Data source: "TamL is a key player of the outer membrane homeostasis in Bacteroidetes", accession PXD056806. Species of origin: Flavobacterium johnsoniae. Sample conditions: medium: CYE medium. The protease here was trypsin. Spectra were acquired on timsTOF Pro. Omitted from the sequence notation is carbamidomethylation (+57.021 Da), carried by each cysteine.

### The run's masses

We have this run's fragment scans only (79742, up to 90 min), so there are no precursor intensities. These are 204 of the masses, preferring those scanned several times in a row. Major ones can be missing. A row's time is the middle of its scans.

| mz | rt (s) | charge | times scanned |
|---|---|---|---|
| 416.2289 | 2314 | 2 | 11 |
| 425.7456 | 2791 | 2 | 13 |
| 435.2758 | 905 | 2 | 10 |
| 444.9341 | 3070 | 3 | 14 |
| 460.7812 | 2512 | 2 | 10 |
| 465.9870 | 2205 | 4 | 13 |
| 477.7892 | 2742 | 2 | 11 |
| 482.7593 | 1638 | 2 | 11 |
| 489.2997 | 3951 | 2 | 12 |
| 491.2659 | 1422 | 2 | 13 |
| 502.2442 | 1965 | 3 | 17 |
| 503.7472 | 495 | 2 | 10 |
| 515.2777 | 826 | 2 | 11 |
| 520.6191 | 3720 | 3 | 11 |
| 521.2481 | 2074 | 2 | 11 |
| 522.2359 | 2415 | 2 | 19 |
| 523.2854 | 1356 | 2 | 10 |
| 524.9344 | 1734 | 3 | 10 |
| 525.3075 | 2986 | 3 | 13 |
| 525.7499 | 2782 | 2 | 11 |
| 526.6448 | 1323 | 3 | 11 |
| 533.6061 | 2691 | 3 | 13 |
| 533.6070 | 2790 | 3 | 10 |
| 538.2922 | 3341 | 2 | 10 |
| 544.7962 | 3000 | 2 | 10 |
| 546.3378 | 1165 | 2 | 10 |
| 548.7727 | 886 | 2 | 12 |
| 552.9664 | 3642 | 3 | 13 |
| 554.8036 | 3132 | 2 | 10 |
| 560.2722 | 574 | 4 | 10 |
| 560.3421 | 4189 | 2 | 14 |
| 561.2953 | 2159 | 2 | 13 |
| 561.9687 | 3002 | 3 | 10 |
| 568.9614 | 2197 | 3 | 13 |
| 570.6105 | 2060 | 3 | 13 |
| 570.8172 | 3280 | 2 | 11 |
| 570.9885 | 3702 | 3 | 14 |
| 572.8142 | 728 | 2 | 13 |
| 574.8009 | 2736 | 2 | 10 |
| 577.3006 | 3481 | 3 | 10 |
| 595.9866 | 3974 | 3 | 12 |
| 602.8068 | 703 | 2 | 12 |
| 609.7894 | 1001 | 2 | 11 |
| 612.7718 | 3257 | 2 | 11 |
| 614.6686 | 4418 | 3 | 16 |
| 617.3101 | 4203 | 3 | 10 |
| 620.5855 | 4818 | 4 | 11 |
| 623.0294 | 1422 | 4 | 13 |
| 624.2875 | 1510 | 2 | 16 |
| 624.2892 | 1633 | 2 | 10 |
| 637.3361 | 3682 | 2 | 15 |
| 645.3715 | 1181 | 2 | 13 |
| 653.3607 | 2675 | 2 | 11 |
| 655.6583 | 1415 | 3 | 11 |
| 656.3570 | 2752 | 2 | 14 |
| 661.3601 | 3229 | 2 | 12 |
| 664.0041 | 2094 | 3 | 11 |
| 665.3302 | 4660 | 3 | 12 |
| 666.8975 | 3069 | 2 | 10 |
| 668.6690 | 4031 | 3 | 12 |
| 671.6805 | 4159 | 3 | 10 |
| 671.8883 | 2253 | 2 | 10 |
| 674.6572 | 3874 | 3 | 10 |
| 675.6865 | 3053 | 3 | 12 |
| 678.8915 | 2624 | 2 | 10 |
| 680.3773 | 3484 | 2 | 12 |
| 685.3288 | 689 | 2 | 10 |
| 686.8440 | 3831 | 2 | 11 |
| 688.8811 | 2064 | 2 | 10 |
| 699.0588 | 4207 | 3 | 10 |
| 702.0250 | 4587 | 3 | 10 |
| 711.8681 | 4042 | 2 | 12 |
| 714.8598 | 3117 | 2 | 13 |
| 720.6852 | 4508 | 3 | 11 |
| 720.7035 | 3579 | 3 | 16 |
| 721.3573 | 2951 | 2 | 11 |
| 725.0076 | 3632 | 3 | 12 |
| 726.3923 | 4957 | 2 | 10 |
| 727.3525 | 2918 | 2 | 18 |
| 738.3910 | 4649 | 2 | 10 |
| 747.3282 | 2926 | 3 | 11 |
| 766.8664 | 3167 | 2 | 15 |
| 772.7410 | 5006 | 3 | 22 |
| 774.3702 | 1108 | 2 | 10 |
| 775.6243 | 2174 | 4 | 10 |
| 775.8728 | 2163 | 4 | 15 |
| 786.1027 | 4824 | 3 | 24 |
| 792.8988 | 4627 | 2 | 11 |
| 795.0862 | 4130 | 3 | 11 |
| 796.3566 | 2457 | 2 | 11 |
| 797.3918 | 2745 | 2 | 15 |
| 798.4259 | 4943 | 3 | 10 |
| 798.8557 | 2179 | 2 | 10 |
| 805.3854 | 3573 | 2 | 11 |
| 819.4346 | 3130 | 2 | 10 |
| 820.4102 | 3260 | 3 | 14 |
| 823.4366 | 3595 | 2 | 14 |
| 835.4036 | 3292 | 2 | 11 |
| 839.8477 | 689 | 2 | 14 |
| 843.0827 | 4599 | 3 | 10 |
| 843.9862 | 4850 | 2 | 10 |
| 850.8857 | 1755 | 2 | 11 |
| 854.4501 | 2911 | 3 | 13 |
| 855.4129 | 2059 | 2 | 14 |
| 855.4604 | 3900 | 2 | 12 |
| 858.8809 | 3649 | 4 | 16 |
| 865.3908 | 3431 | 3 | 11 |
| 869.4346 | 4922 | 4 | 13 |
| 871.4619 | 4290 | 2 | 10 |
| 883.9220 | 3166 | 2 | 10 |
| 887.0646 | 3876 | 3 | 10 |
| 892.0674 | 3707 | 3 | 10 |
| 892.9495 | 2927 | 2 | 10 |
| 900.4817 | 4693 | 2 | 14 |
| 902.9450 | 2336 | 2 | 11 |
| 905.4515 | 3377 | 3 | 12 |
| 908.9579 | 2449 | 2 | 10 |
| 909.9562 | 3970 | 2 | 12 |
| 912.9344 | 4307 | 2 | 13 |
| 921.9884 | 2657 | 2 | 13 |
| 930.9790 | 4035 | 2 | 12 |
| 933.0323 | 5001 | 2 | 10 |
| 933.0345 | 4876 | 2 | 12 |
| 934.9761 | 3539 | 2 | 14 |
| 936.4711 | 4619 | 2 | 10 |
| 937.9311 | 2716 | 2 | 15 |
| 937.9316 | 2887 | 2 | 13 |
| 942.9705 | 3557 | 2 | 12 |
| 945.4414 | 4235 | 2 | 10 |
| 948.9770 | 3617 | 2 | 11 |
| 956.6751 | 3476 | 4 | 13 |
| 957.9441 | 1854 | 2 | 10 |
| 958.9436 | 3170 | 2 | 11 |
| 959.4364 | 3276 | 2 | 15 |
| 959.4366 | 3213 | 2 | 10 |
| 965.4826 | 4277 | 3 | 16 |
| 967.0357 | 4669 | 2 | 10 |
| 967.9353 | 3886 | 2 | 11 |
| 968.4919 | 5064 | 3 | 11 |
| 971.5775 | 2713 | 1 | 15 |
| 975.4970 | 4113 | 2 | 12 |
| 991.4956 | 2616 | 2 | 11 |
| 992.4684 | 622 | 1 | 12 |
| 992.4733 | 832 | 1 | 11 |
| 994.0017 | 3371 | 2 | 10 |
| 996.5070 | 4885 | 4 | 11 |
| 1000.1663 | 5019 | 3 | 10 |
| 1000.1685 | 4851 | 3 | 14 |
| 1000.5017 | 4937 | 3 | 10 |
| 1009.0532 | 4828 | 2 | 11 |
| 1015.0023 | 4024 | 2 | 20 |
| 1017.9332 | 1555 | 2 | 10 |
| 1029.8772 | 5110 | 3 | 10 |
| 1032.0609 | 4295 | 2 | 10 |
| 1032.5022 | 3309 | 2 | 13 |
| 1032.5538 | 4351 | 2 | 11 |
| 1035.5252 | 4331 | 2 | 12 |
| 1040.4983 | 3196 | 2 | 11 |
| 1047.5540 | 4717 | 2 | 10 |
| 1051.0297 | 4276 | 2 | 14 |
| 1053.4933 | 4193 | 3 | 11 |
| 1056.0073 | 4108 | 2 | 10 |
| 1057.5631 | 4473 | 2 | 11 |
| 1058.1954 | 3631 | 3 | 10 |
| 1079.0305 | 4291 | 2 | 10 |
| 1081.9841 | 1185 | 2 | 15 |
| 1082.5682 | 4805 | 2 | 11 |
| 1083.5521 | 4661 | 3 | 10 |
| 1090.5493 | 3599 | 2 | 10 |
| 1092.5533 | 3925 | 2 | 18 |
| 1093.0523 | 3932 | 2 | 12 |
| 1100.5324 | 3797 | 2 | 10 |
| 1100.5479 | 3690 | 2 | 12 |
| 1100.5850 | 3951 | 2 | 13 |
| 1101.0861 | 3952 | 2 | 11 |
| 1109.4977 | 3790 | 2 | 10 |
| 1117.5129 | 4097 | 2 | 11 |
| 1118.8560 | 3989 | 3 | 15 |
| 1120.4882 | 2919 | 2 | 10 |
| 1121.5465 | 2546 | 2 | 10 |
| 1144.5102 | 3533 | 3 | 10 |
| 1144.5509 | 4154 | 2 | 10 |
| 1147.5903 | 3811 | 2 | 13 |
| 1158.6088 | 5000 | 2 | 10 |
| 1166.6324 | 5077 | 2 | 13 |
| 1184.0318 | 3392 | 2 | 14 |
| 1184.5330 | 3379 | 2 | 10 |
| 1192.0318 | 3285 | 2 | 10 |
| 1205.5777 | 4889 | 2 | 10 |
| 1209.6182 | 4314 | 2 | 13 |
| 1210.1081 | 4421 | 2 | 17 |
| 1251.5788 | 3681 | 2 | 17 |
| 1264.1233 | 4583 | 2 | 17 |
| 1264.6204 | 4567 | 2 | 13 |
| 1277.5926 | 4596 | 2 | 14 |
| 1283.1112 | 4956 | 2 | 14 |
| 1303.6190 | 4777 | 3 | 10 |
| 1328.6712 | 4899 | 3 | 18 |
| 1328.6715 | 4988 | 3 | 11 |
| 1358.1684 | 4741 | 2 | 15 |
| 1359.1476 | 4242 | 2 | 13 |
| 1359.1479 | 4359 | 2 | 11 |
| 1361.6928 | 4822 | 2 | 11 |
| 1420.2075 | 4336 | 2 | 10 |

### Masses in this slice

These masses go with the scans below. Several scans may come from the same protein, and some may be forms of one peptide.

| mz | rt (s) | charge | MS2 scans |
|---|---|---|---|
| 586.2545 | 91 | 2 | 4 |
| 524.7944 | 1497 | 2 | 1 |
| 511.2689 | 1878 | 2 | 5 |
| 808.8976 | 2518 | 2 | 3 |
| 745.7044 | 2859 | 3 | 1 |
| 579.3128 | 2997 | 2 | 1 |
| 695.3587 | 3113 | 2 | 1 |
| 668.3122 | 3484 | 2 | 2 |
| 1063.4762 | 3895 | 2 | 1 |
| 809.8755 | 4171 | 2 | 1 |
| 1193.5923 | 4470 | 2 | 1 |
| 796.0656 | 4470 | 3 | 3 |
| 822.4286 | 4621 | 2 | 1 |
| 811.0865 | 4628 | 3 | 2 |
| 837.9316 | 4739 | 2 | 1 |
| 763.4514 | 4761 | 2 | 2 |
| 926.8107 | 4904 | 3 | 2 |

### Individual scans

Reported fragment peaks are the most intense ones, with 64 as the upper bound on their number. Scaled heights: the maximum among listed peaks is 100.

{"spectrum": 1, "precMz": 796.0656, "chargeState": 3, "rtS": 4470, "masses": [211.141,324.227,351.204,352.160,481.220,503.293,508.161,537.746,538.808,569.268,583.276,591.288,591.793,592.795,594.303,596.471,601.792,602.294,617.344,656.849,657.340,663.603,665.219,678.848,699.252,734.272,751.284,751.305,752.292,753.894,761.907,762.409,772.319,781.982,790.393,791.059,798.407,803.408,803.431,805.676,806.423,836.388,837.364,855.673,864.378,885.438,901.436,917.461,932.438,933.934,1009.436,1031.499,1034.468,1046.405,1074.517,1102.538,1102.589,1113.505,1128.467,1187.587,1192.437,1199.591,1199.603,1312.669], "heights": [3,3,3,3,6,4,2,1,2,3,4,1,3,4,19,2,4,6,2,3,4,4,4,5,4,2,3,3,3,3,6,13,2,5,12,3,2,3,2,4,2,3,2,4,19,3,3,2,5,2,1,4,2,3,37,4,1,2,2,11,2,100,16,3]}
Peaks accounted for:
  503.293 y4
  617.344 y5
  803.408 y6
  917.461 y7
  1031.499 y8
  1102.538 y9
  1199.591 y10
  1312.669 y11
  656.849 y11 2+
  761.907 y13 2+
  751.284 b6
  864.378 b7
  481.220 b8 2+
  1074.517 b9
  1187.587 b10
  594.303 b10 2+
  885.438 b15 2+
  591.288 y10-H2O 2+
  591.793 y10-NH3 2+
  734.272 b6-NH3
  933.934 b16-NH3 2+
  790.393 parent-NH3 3+
  324.227 LPL internal
Peptide candidates:
1. KDNDDYLPLIPANNWNNTIR [tentative]
2. KDNDDYLPLIPANNWNNTLR [tentative]
Protein: SusC-like TonB-dependent receptor (Fjoh_1314, A5FKB8)

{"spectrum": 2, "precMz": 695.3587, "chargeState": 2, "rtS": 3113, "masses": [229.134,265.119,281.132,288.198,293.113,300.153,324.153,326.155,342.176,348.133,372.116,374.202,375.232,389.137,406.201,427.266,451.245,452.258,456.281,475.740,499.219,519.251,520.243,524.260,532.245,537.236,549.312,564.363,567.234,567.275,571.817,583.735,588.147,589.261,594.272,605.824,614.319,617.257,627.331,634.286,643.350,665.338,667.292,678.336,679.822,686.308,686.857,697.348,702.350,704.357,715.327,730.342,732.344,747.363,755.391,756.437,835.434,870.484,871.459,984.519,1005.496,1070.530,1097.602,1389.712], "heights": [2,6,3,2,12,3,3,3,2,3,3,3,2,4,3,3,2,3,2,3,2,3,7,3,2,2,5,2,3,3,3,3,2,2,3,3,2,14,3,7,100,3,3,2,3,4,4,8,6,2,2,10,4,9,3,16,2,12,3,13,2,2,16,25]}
Peaks accounted for:
  288.198 y2
  375.232 y3
  643.350 y6
  756.437 y7
  870.484 y8
  984.519 y9
  1097.602 y10
  549.312 y10 2+
  293.113 b2
  406.201 b3
  520.243 b4
  634.286 b5
  747.363 b6
  617.257 b5-NH3
  730.342 b6-NH3
  265.119 a2
  686.857 parent-NH3 2+
  1389.712 parent
  342.176 LNN internal
Peptide candidates:
1. YELNNLPNGSLR [confident]
Protein: SusC-like TonB-dependent receptor (Fjoh_1314, A5FKB8)

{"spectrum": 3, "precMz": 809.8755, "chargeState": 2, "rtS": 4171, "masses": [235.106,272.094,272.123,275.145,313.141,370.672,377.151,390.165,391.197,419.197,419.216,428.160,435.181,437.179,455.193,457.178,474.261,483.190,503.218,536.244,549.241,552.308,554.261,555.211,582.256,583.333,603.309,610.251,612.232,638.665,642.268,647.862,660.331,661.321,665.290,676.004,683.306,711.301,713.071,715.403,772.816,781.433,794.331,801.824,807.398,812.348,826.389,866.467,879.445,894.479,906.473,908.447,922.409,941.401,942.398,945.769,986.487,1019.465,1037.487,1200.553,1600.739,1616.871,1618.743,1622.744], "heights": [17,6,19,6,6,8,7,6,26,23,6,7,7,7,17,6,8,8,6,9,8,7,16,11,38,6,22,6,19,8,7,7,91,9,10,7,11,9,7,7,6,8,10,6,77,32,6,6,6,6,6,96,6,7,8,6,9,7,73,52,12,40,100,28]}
Peaks accounted for:
  474.261 y4
  603.309 y5
  660.331 y6
  807.398 y7
  908.447 y8
  1037.487 y9
  1200.553 y10
  272.123 b3
  419.197 b4
  582.256 b5
  711.301 b6
  812.348 b7
  794.331 b7-H2O
  941.401 b8-H2O
  391.197 a4
  554.261 a5
  683.306 a6
  1618.743 parent
  483.190 GDFY internal
  555.211 DFYE internal
Peptide candidates:
1. VGDFYETFGEDAIR [confident]
Protein: DNA mismatch repair protein MutS (mutS, A5FJ63)

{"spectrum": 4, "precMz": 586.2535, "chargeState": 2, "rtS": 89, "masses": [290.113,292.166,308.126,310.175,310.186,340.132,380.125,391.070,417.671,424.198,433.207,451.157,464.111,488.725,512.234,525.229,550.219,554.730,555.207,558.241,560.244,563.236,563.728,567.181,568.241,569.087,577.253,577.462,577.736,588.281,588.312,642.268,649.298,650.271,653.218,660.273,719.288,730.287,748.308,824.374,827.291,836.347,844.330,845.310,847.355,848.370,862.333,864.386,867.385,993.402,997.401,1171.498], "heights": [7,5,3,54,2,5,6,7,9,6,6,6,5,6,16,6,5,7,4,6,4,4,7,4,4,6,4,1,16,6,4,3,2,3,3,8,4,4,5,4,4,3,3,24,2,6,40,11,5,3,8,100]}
Peaks accounted for:
  310.175 y2
  512.234 y4
  649.298 y5
  864.386 y7
  308.126 b3
  660.273 b6
  862.333 b8
  292.166 y2-H2O
  847.355 y7-NH3
  290.113 b3-H2O
  642.268 b6-H2O
  730.287 b7-NH3
  844.330 b8-H2O
  845.310 b8-NH3
  577.253 parent-H2O 2+
  577.736 parent-NH3 2+
  1171.498 parent
Peptide candidates:
1. GSYNTHSDYK [fairly confident]
Protein: SusC-like TonB-dependent receptor (Fjoh_1314, A5FKB8)

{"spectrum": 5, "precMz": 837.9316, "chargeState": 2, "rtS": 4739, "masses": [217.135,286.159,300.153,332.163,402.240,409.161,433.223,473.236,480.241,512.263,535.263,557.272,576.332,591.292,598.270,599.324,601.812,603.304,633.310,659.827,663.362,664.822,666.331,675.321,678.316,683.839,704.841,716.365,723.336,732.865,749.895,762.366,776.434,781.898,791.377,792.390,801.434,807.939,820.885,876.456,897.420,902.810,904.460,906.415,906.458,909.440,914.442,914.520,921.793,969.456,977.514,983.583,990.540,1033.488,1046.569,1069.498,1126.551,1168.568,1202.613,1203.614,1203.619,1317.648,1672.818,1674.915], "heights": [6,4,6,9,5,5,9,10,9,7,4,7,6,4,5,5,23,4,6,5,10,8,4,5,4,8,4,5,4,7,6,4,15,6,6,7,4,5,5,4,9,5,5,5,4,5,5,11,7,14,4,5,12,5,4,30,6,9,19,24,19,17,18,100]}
Peaks accounted for:
  402.240 y3
  663.362 y5
  776.434 y6
  990.540 y8
  1202.613 y10
  601.812 y10 2+
  1317.648 y11
  473.236 b4
  1126.551 b10
  217.135 a2
  1203.614 y10 isotope
  1203.619 y10 isotope
Peptide candidates:
1. MIIDPDDVINFNLR [confident]
Protein: Uncharacterized protein (Fjoh_3728, A5FDH7)

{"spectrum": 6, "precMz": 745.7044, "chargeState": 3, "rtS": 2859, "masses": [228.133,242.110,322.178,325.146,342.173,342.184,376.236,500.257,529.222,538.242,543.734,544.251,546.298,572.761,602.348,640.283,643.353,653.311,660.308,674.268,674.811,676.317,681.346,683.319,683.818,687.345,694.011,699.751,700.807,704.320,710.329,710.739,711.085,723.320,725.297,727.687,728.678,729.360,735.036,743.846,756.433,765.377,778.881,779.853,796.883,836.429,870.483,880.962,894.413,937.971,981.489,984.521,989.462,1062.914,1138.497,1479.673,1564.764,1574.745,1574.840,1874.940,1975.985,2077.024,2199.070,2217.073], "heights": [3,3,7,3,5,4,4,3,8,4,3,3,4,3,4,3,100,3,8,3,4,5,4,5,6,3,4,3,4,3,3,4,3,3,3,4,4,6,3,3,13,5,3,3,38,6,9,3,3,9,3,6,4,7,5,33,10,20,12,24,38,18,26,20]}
Compared with scan 2, this peptide measures about 845.39 Da heavier. Shared peaks include scan 2's y6, y7, y8 and y9. Moved by the same mass: that scan's b2 to 1138.497 (b11 here), b5 to 1479.673 (b14 here).
Peaks accounted for:
  546.298 y5
  643.353 y6
  322.178 y6 2+
  756.433 y7
  870.483 y8
  984.521 y9
  1574.840 y14
  1874.940 y17
  937.971 y17 2+
  1975.985 y18
  2077.024 y19
  1138.497 b11
  683.319 b13 2+
  1479.673 b14
  796.883 b15 2+
  836.429 y15-NH3 2+
  242.110 b3-H2O
  529.222 b6-H2O
  674.811 b13-NH3 2+
  1574.745 b15-H2O
  228.133 LN internal
  683.818 b13 2+ isotope
Peptide candidates:
1. GTTTDANGKYELNNLPNGSLR [confident]
Protein: SusC-like TonB-dependent receptor (Fjoh_1314, A5FKB8)

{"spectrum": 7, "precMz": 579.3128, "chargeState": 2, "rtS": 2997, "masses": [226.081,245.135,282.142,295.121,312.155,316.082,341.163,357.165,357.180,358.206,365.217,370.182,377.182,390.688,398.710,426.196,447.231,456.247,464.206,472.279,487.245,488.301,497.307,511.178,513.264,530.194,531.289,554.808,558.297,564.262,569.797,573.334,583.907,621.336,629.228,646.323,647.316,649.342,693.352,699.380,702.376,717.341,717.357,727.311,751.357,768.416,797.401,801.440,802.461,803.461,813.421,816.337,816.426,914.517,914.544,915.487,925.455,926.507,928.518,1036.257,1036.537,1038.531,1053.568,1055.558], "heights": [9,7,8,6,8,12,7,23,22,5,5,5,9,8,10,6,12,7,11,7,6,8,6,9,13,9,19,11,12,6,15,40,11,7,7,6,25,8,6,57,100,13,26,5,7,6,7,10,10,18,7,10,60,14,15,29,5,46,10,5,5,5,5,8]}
Peaks accounted for:
  573.334 y5
  702.376 y6
  801.440 y7
  914.544 y8
  357.180 b3
  456.247 b4
  226.081 b2-H2O
Peptide candidates:
1. NELVEAVEVR [fairly confident]
Protein: DNA primase (SAMN05444388_11544, A0A1M5UYX1)

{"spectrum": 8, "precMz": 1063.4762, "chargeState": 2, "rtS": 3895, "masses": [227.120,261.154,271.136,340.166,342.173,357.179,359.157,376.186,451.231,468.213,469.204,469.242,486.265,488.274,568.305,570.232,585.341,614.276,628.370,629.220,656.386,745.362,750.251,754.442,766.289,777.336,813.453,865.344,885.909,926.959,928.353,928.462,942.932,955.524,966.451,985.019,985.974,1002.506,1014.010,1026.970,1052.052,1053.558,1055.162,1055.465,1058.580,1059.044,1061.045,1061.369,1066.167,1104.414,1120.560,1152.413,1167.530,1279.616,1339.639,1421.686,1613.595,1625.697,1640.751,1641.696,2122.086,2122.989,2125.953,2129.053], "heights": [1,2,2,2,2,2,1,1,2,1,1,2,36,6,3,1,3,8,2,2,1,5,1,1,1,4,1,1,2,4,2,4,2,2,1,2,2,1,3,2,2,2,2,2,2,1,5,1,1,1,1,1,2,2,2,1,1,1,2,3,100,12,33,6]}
Peaks accounted for:
  261.154 y2
  486.265 y4
  585.341 y5
  745.362 y6
  1640.751 y13
  614.276 b5
  777.336 b6
  469.242 y4-NH3
  568.305 y5-NH3
  468.213 b4-H2O
  1104.414 b9-NH3
  2125.953 parent
  376.186 DFL internal
Peptide candidates:
1. EDLQQYNDDFLCVPQNK [confident]
Protein: Phenylacetate-CoA ligase (SAMN05444388_101872, A0A1M5HI65)

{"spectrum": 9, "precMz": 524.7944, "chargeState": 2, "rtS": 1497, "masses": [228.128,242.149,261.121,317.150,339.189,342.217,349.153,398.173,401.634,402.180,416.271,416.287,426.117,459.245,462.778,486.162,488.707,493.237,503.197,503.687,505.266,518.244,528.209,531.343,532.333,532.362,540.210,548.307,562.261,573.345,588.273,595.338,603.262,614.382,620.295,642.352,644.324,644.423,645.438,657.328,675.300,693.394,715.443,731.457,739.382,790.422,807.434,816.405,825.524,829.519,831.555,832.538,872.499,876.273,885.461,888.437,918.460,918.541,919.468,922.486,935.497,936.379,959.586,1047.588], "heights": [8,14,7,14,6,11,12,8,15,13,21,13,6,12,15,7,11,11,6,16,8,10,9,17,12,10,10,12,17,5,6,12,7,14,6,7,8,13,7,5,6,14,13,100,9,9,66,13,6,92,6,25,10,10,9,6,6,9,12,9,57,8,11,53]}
Peaks accounted for:
  416.287 y4
  693.394 y6
  807.434 y7
  935.497 y8
  242.149 b2
  918.460 y8-NH3
Peptide candidates:
1. IQNYNVAVK [confident]
Protein: DNA mismatch repair protein MutS (mutS, A5FJ63)

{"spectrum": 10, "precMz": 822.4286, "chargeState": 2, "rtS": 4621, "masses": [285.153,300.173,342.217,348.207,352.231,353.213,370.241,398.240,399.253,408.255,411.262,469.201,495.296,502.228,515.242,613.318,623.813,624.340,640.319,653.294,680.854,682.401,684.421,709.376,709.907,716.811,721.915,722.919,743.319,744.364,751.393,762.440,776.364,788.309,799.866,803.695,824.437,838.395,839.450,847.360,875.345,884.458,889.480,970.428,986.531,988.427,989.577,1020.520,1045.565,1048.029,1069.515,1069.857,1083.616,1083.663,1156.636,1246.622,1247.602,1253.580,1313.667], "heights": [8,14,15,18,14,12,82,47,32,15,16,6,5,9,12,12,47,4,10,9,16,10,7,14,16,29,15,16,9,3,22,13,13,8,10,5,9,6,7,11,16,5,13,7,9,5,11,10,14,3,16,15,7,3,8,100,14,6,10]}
Peaks accounted for:
  889.480 y7
  1020.520 y8
  1246.622 y10
  623.813 y10 2+
  285.153 b4
  398.240 b5
  495.296 b6
  624.340 b7
  1069.515 b10
  502.228 WDSI internal
Peptide candidates:
1. VGAGIPEMQWDSILK [fairly confident]
Protein: Phenylacetate-CoA ligase (SAMN05444388_101872, A0A1M5HI65)

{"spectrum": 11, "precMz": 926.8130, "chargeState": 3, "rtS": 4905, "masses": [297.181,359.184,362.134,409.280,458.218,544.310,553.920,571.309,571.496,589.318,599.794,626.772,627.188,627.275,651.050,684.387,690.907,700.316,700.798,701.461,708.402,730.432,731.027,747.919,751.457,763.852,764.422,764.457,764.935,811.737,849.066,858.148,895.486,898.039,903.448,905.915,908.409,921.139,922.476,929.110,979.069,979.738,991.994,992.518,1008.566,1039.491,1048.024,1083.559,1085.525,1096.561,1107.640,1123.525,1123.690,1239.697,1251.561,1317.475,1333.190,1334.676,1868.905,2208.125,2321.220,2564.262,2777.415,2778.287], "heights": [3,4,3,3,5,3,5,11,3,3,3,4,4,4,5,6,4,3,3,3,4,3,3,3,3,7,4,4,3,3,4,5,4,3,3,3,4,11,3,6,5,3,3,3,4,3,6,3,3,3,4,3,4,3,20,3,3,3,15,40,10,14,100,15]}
Peaks accounted for:
  1251.561 y11
  763.852 y13 2+
  1048.024 y18 2+
  2208.125 y19
  2321.220 y20
  2564.262 y22
  1333.190 y23 2+
  458.218 b4
  571.309 b5
  684.387 b6
  1123.690 b10
  690.907 b12 2+
  764.457 b13 2+
  1039.491 y18-NH3 2+
  921.139 parent-NH3 3+
Peptide candidates:
1. LTNEILNLLVEKFPDGYDDSDVIR [fairly confident]
Protein: DNA primase (SAMN05444388_11544, A0A1M5UYX1)

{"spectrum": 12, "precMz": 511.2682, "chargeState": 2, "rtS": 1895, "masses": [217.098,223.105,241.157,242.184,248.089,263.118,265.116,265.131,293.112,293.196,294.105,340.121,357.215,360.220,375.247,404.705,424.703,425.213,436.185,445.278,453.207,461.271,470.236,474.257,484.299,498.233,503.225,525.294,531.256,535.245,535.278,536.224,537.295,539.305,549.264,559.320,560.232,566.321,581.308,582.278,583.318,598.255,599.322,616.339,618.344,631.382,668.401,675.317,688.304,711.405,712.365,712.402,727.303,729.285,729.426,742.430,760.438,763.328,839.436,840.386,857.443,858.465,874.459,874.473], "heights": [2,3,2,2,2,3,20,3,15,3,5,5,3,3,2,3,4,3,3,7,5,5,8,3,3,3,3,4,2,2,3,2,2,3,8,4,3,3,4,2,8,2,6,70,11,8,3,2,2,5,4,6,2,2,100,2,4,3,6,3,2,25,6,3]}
Peaks accounted for:
  445.278 y4
  559.320 y5
  616.339 y6
  729.426 y7
  858.465 y8
  293.112 b2
  242.184 y2-H2O
  357.215 y3-NH3
  599.322 y6-NH3
  712.402 y7-NH3
  560.232 b5-NH3
  265.116 a2
Peptide candidates:
1. YEIGNANLK [confident]
Protein: SusC-like TonB-dependent receptor (Fjoh_1314, A5FKB8)

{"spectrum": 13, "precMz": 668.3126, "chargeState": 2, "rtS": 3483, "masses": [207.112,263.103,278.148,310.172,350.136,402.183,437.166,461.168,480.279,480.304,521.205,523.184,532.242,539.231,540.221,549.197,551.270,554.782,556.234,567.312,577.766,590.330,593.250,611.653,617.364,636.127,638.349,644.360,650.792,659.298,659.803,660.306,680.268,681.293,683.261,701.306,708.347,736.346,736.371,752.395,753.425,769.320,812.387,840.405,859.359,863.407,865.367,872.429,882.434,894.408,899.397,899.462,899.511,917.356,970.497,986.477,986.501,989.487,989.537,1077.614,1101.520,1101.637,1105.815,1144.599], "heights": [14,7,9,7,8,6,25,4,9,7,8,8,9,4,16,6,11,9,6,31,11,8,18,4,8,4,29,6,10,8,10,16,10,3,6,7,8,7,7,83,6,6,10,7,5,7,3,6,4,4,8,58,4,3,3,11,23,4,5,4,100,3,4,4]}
Peaks accounted for:
  310.172 y2
  480.279 y4
  567.312 y5
  638.349 y6
  752.395 y7
  899.462 y8
  986.501 y9
  1101.520 y10
  551.270 y10 2+
  350.136 b3
  437.166 b4
  769.320 b7
  882.434 y8-NH3
  680.268 b6-H2O
  207.112 a2
  659.298 parent-H2O 2+
  659.803 parent-NH3 2+
  263.103 FD internal
Peptide candidates:
1. SFDSFNASLGYK [confident]
Protein: SusC-like TonB-dependent receptor (Fjoh_1314, A5FKB8)

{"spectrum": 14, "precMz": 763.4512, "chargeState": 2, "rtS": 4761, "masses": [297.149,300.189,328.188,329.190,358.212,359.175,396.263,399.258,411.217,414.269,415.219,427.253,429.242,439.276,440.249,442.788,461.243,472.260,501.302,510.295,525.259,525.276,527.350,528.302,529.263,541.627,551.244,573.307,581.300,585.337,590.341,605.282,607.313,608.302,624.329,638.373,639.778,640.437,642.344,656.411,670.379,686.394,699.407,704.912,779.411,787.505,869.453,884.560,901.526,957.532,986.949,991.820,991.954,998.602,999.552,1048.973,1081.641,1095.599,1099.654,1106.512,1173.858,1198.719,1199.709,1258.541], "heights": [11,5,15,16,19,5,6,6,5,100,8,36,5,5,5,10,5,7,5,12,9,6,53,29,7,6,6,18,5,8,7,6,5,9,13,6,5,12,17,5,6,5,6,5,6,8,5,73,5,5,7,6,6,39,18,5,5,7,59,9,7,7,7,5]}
Peaks accounted for:
  414.269 y4
  527.350 y5
  640.437 y6
  787.505 y7
  884.560 y8
  442.788 y8 2+
  998.602 y9
  1099.654 y10
  1198.719 y11
  656.411 y12 2+
  328.188 b3
  427.253 b4
  528.302 b5
  642.344 b6
  999.552 b9
  396.263 y4-H2O
  1081.641 y10-H2O
  704.912 y13-H2O 2+
  510.295 b5-H2O
  624.329 b6-H2O
  869.453 b8-NH3
  1095.599 b10-NH3
  300.189 a3
  399.258 a4
  358.212 PFI internal
Peptide candidates:
1. VDIVTNPFIIPIGK [confident]
Protein: Uncharacterized protein (Fjoh_3728, A5FDH7)

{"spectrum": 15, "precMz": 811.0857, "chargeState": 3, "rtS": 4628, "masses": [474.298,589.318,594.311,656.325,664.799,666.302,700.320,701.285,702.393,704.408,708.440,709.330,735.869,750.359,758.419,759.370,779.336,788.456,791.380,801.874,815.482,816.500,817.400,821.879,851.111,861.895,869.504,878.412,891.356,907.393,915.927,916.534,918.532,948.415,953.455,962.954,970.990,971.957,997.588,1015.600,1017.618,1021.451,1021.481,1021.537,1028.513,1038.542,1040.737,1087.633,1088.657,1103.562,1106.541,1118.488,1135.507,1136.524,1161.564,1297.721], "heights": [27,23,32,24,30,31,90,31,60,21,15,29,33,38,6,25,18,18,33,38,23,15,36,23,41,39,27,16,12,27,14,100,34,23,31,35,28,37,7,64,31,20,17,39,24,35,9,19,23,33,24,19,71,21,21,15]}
Peaks accounted for:
  474.298 y4
  589.318 y5
  702.393 y6
  815.482 y7
  916.534 y8
  1015.600 y9
  1297.721 y12
  997.588 y9-H2O
  664.799 b11-NH3 2+
  700.320 b12-NH3 2+
  970.990 b17-NH3 2+
Peptide candidates:
1. NLELYHSYNPNAVTLLDVIDK [fairly confident]
Protein: DNA mismatch repair protein MutS (mutS, A5FJ63)

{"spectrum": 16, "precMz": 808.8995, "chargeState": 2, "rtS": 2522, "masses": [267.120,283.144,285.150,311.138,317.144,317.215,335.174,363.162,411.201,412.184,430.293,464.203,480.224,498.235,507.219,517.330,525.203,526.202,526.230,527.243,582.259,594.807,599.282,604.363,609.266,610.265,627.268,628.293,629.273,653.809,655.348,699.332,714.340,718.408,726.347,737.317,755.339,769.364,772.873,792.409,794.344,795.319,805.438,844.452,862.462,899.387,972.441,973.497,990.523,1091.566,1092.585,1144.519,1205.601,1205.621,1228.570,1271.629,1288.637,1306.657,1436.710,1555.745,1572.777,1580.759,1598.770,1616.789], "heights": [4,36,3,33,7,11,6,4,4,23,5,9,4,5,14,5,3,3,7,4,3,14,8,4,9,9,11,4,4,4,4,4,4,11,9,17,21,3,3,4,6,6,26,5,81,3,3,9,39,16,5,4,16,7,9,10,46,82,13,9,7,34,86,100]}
Peaks accounted for:
  317.215 y3
  517.330 y5
  604.363 y6
  718.408 y7
  805.438 y8
  862.462 y9
  990.523 y10
  1091.566 y11
  1205.621 y12
  1306.657 y13
  311.138 b2
  412.184 b3
  526.230 b4
  627.268 b5
  755.339 b6
  899.387 b8
  844.452 y9-H2O
  973.497 y10-NH3
  594.807 y12-NH3 2+
  1288.637 y13-H2O
  1436.710 y14-NH3
  609.266 b5-H2O
  737.317 b6-H2O
  794.344 b7-H2O
  795.319 b7-NH3
  283.144 a2
  498.235 a4
  599.282 a5
  1616.789 parent
  317.144 TNT internal
  363.162 FTN internal
Peptide candidates:
1. YFTNTQGSNSSIGLK [confident]
Protein: SusC-like TonB-dependent receptor (Fjoh_1314, A5FKB8)

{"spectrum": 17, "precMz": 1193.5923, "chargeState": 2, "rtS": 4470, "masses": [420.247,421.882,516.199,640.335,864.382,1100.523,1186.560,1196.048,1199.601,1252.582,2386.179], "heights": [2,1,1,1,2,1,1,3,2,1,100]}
Peaks accounted for:
  1199.601 y10
  864.382 b7
  2386.179 parent
Peptide candidates:
1. KDNDDYLPLIPANNWNNTIR [doubtful]
2. KDNDDYLPLIPANNWNNTLR [doubtful]
Protein: SusC-like TonB-dependent receptor (Fjoh_1314, A5FKB8), if the peptide is right

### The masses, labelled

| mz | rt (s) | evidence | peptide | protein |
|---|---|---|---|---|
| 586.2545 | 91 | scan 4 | GSYNTHSDYK | SusC-like TonB-dependent receptor (A5FKB8) |
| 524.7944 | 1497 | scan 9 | IQNYNVAVK | mutS |
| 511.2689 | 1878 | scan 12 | YEIGNANLK | SusC-like TonB-dependent receptor (A5FKB8) |
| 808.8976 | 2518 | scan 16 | YFTNTQGSNSSIGLK | SusC-like TonB-dependent receptor (A5FKB8) |
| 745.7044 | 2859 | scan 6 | GTTTDANGKYELNNLPNGSLR | SusC-like TonB-dependent receptor (A5FKB8) |
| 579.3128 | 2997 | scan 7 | NELVEAVEVR | DNA primase (A0A1M5UYX1) |
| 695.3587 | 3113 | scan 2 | YELNNLPNGSLR | SusC-like TonB-dependent receptor (A5FKB8) |
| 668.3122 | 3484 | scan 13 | SFDSFNASLGYK | SusC-like TonB-dependent receptor (A5FKB8) |
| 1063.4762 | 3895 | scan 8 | EDLQQYNDDFLCVPQNK | Phenylacetate-CoA ligase (A0A1M5HI65) |
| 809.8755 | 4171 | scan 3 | VGDFYETFGEDAIR | mutS |
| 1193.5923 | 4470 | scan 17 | KDNDDYLPLIPANNWNNTIR (only a guess) | SusC-like TonB-dependent receptor (A5FKB8), if the peptide is right |
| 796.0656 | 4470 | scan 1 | KDNDDYLPLIPANNWNNTIR (I or L uncertain) | SusC-like TonB-dependent receptor (A5FKB8) |
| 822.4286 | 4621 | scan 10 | VGAGIPEMQWDSILK | Phenylacetate-CoA ligase (A0A1M5HI65) |
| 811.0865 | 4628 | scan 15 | NLELYHSYNPNAVTLLDVIDK | mutS |
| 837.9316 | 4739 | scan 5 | MIIDPDDVINFNLR | Uncharacterized protein (A5FDH7) |
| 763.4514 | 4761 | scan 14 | VDIVTNPFIIPIGK | Uncharacterized protein (A5FDH7) |
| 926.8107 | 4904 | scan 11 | LTNEILNLLVEKFPDGYDDSDVIR | DNA primase (A0A1M5UYX1) |

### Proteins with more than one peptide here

- Scans 1, 2, 4, 6, 12, 13 and 16: 7 peptides of SusC-like TonB-dependent receptor (Fjoh_1314, A5FKB8). These scans cover residues 47-67, 241-255, 267-276, 477-488, 525-533 and 620-639 of its 735 residues. Scan 17 may belong here too.
- Scans 3, 9 and 15: 3 peptides of DNA mismatch repair protein MutS (mutS, A5FJ63). These scans cover residues 33-46, 277-297 and 749-757 of its 868 residues.
- Scans 5 and 14: 2 peptides of Uncharacterized protein (Fjoh_3728, A5FDH7). These scans cover residues 207-234 of its 240 residues.
- Scans 7 and 11: 2 peptides of DNA primase (SAMN05444388_11544, A0A1M5UYX1). These scans cover residues 11-34 and 40-49 of its 137 residues.
- Scans 8 and 10: 2 peptides of Phenylacetate-CoA ligase (SAMN05444388_101872, A0A1M5HI65). These scans cover residues 64-80 and 156-170 of its 432 residues.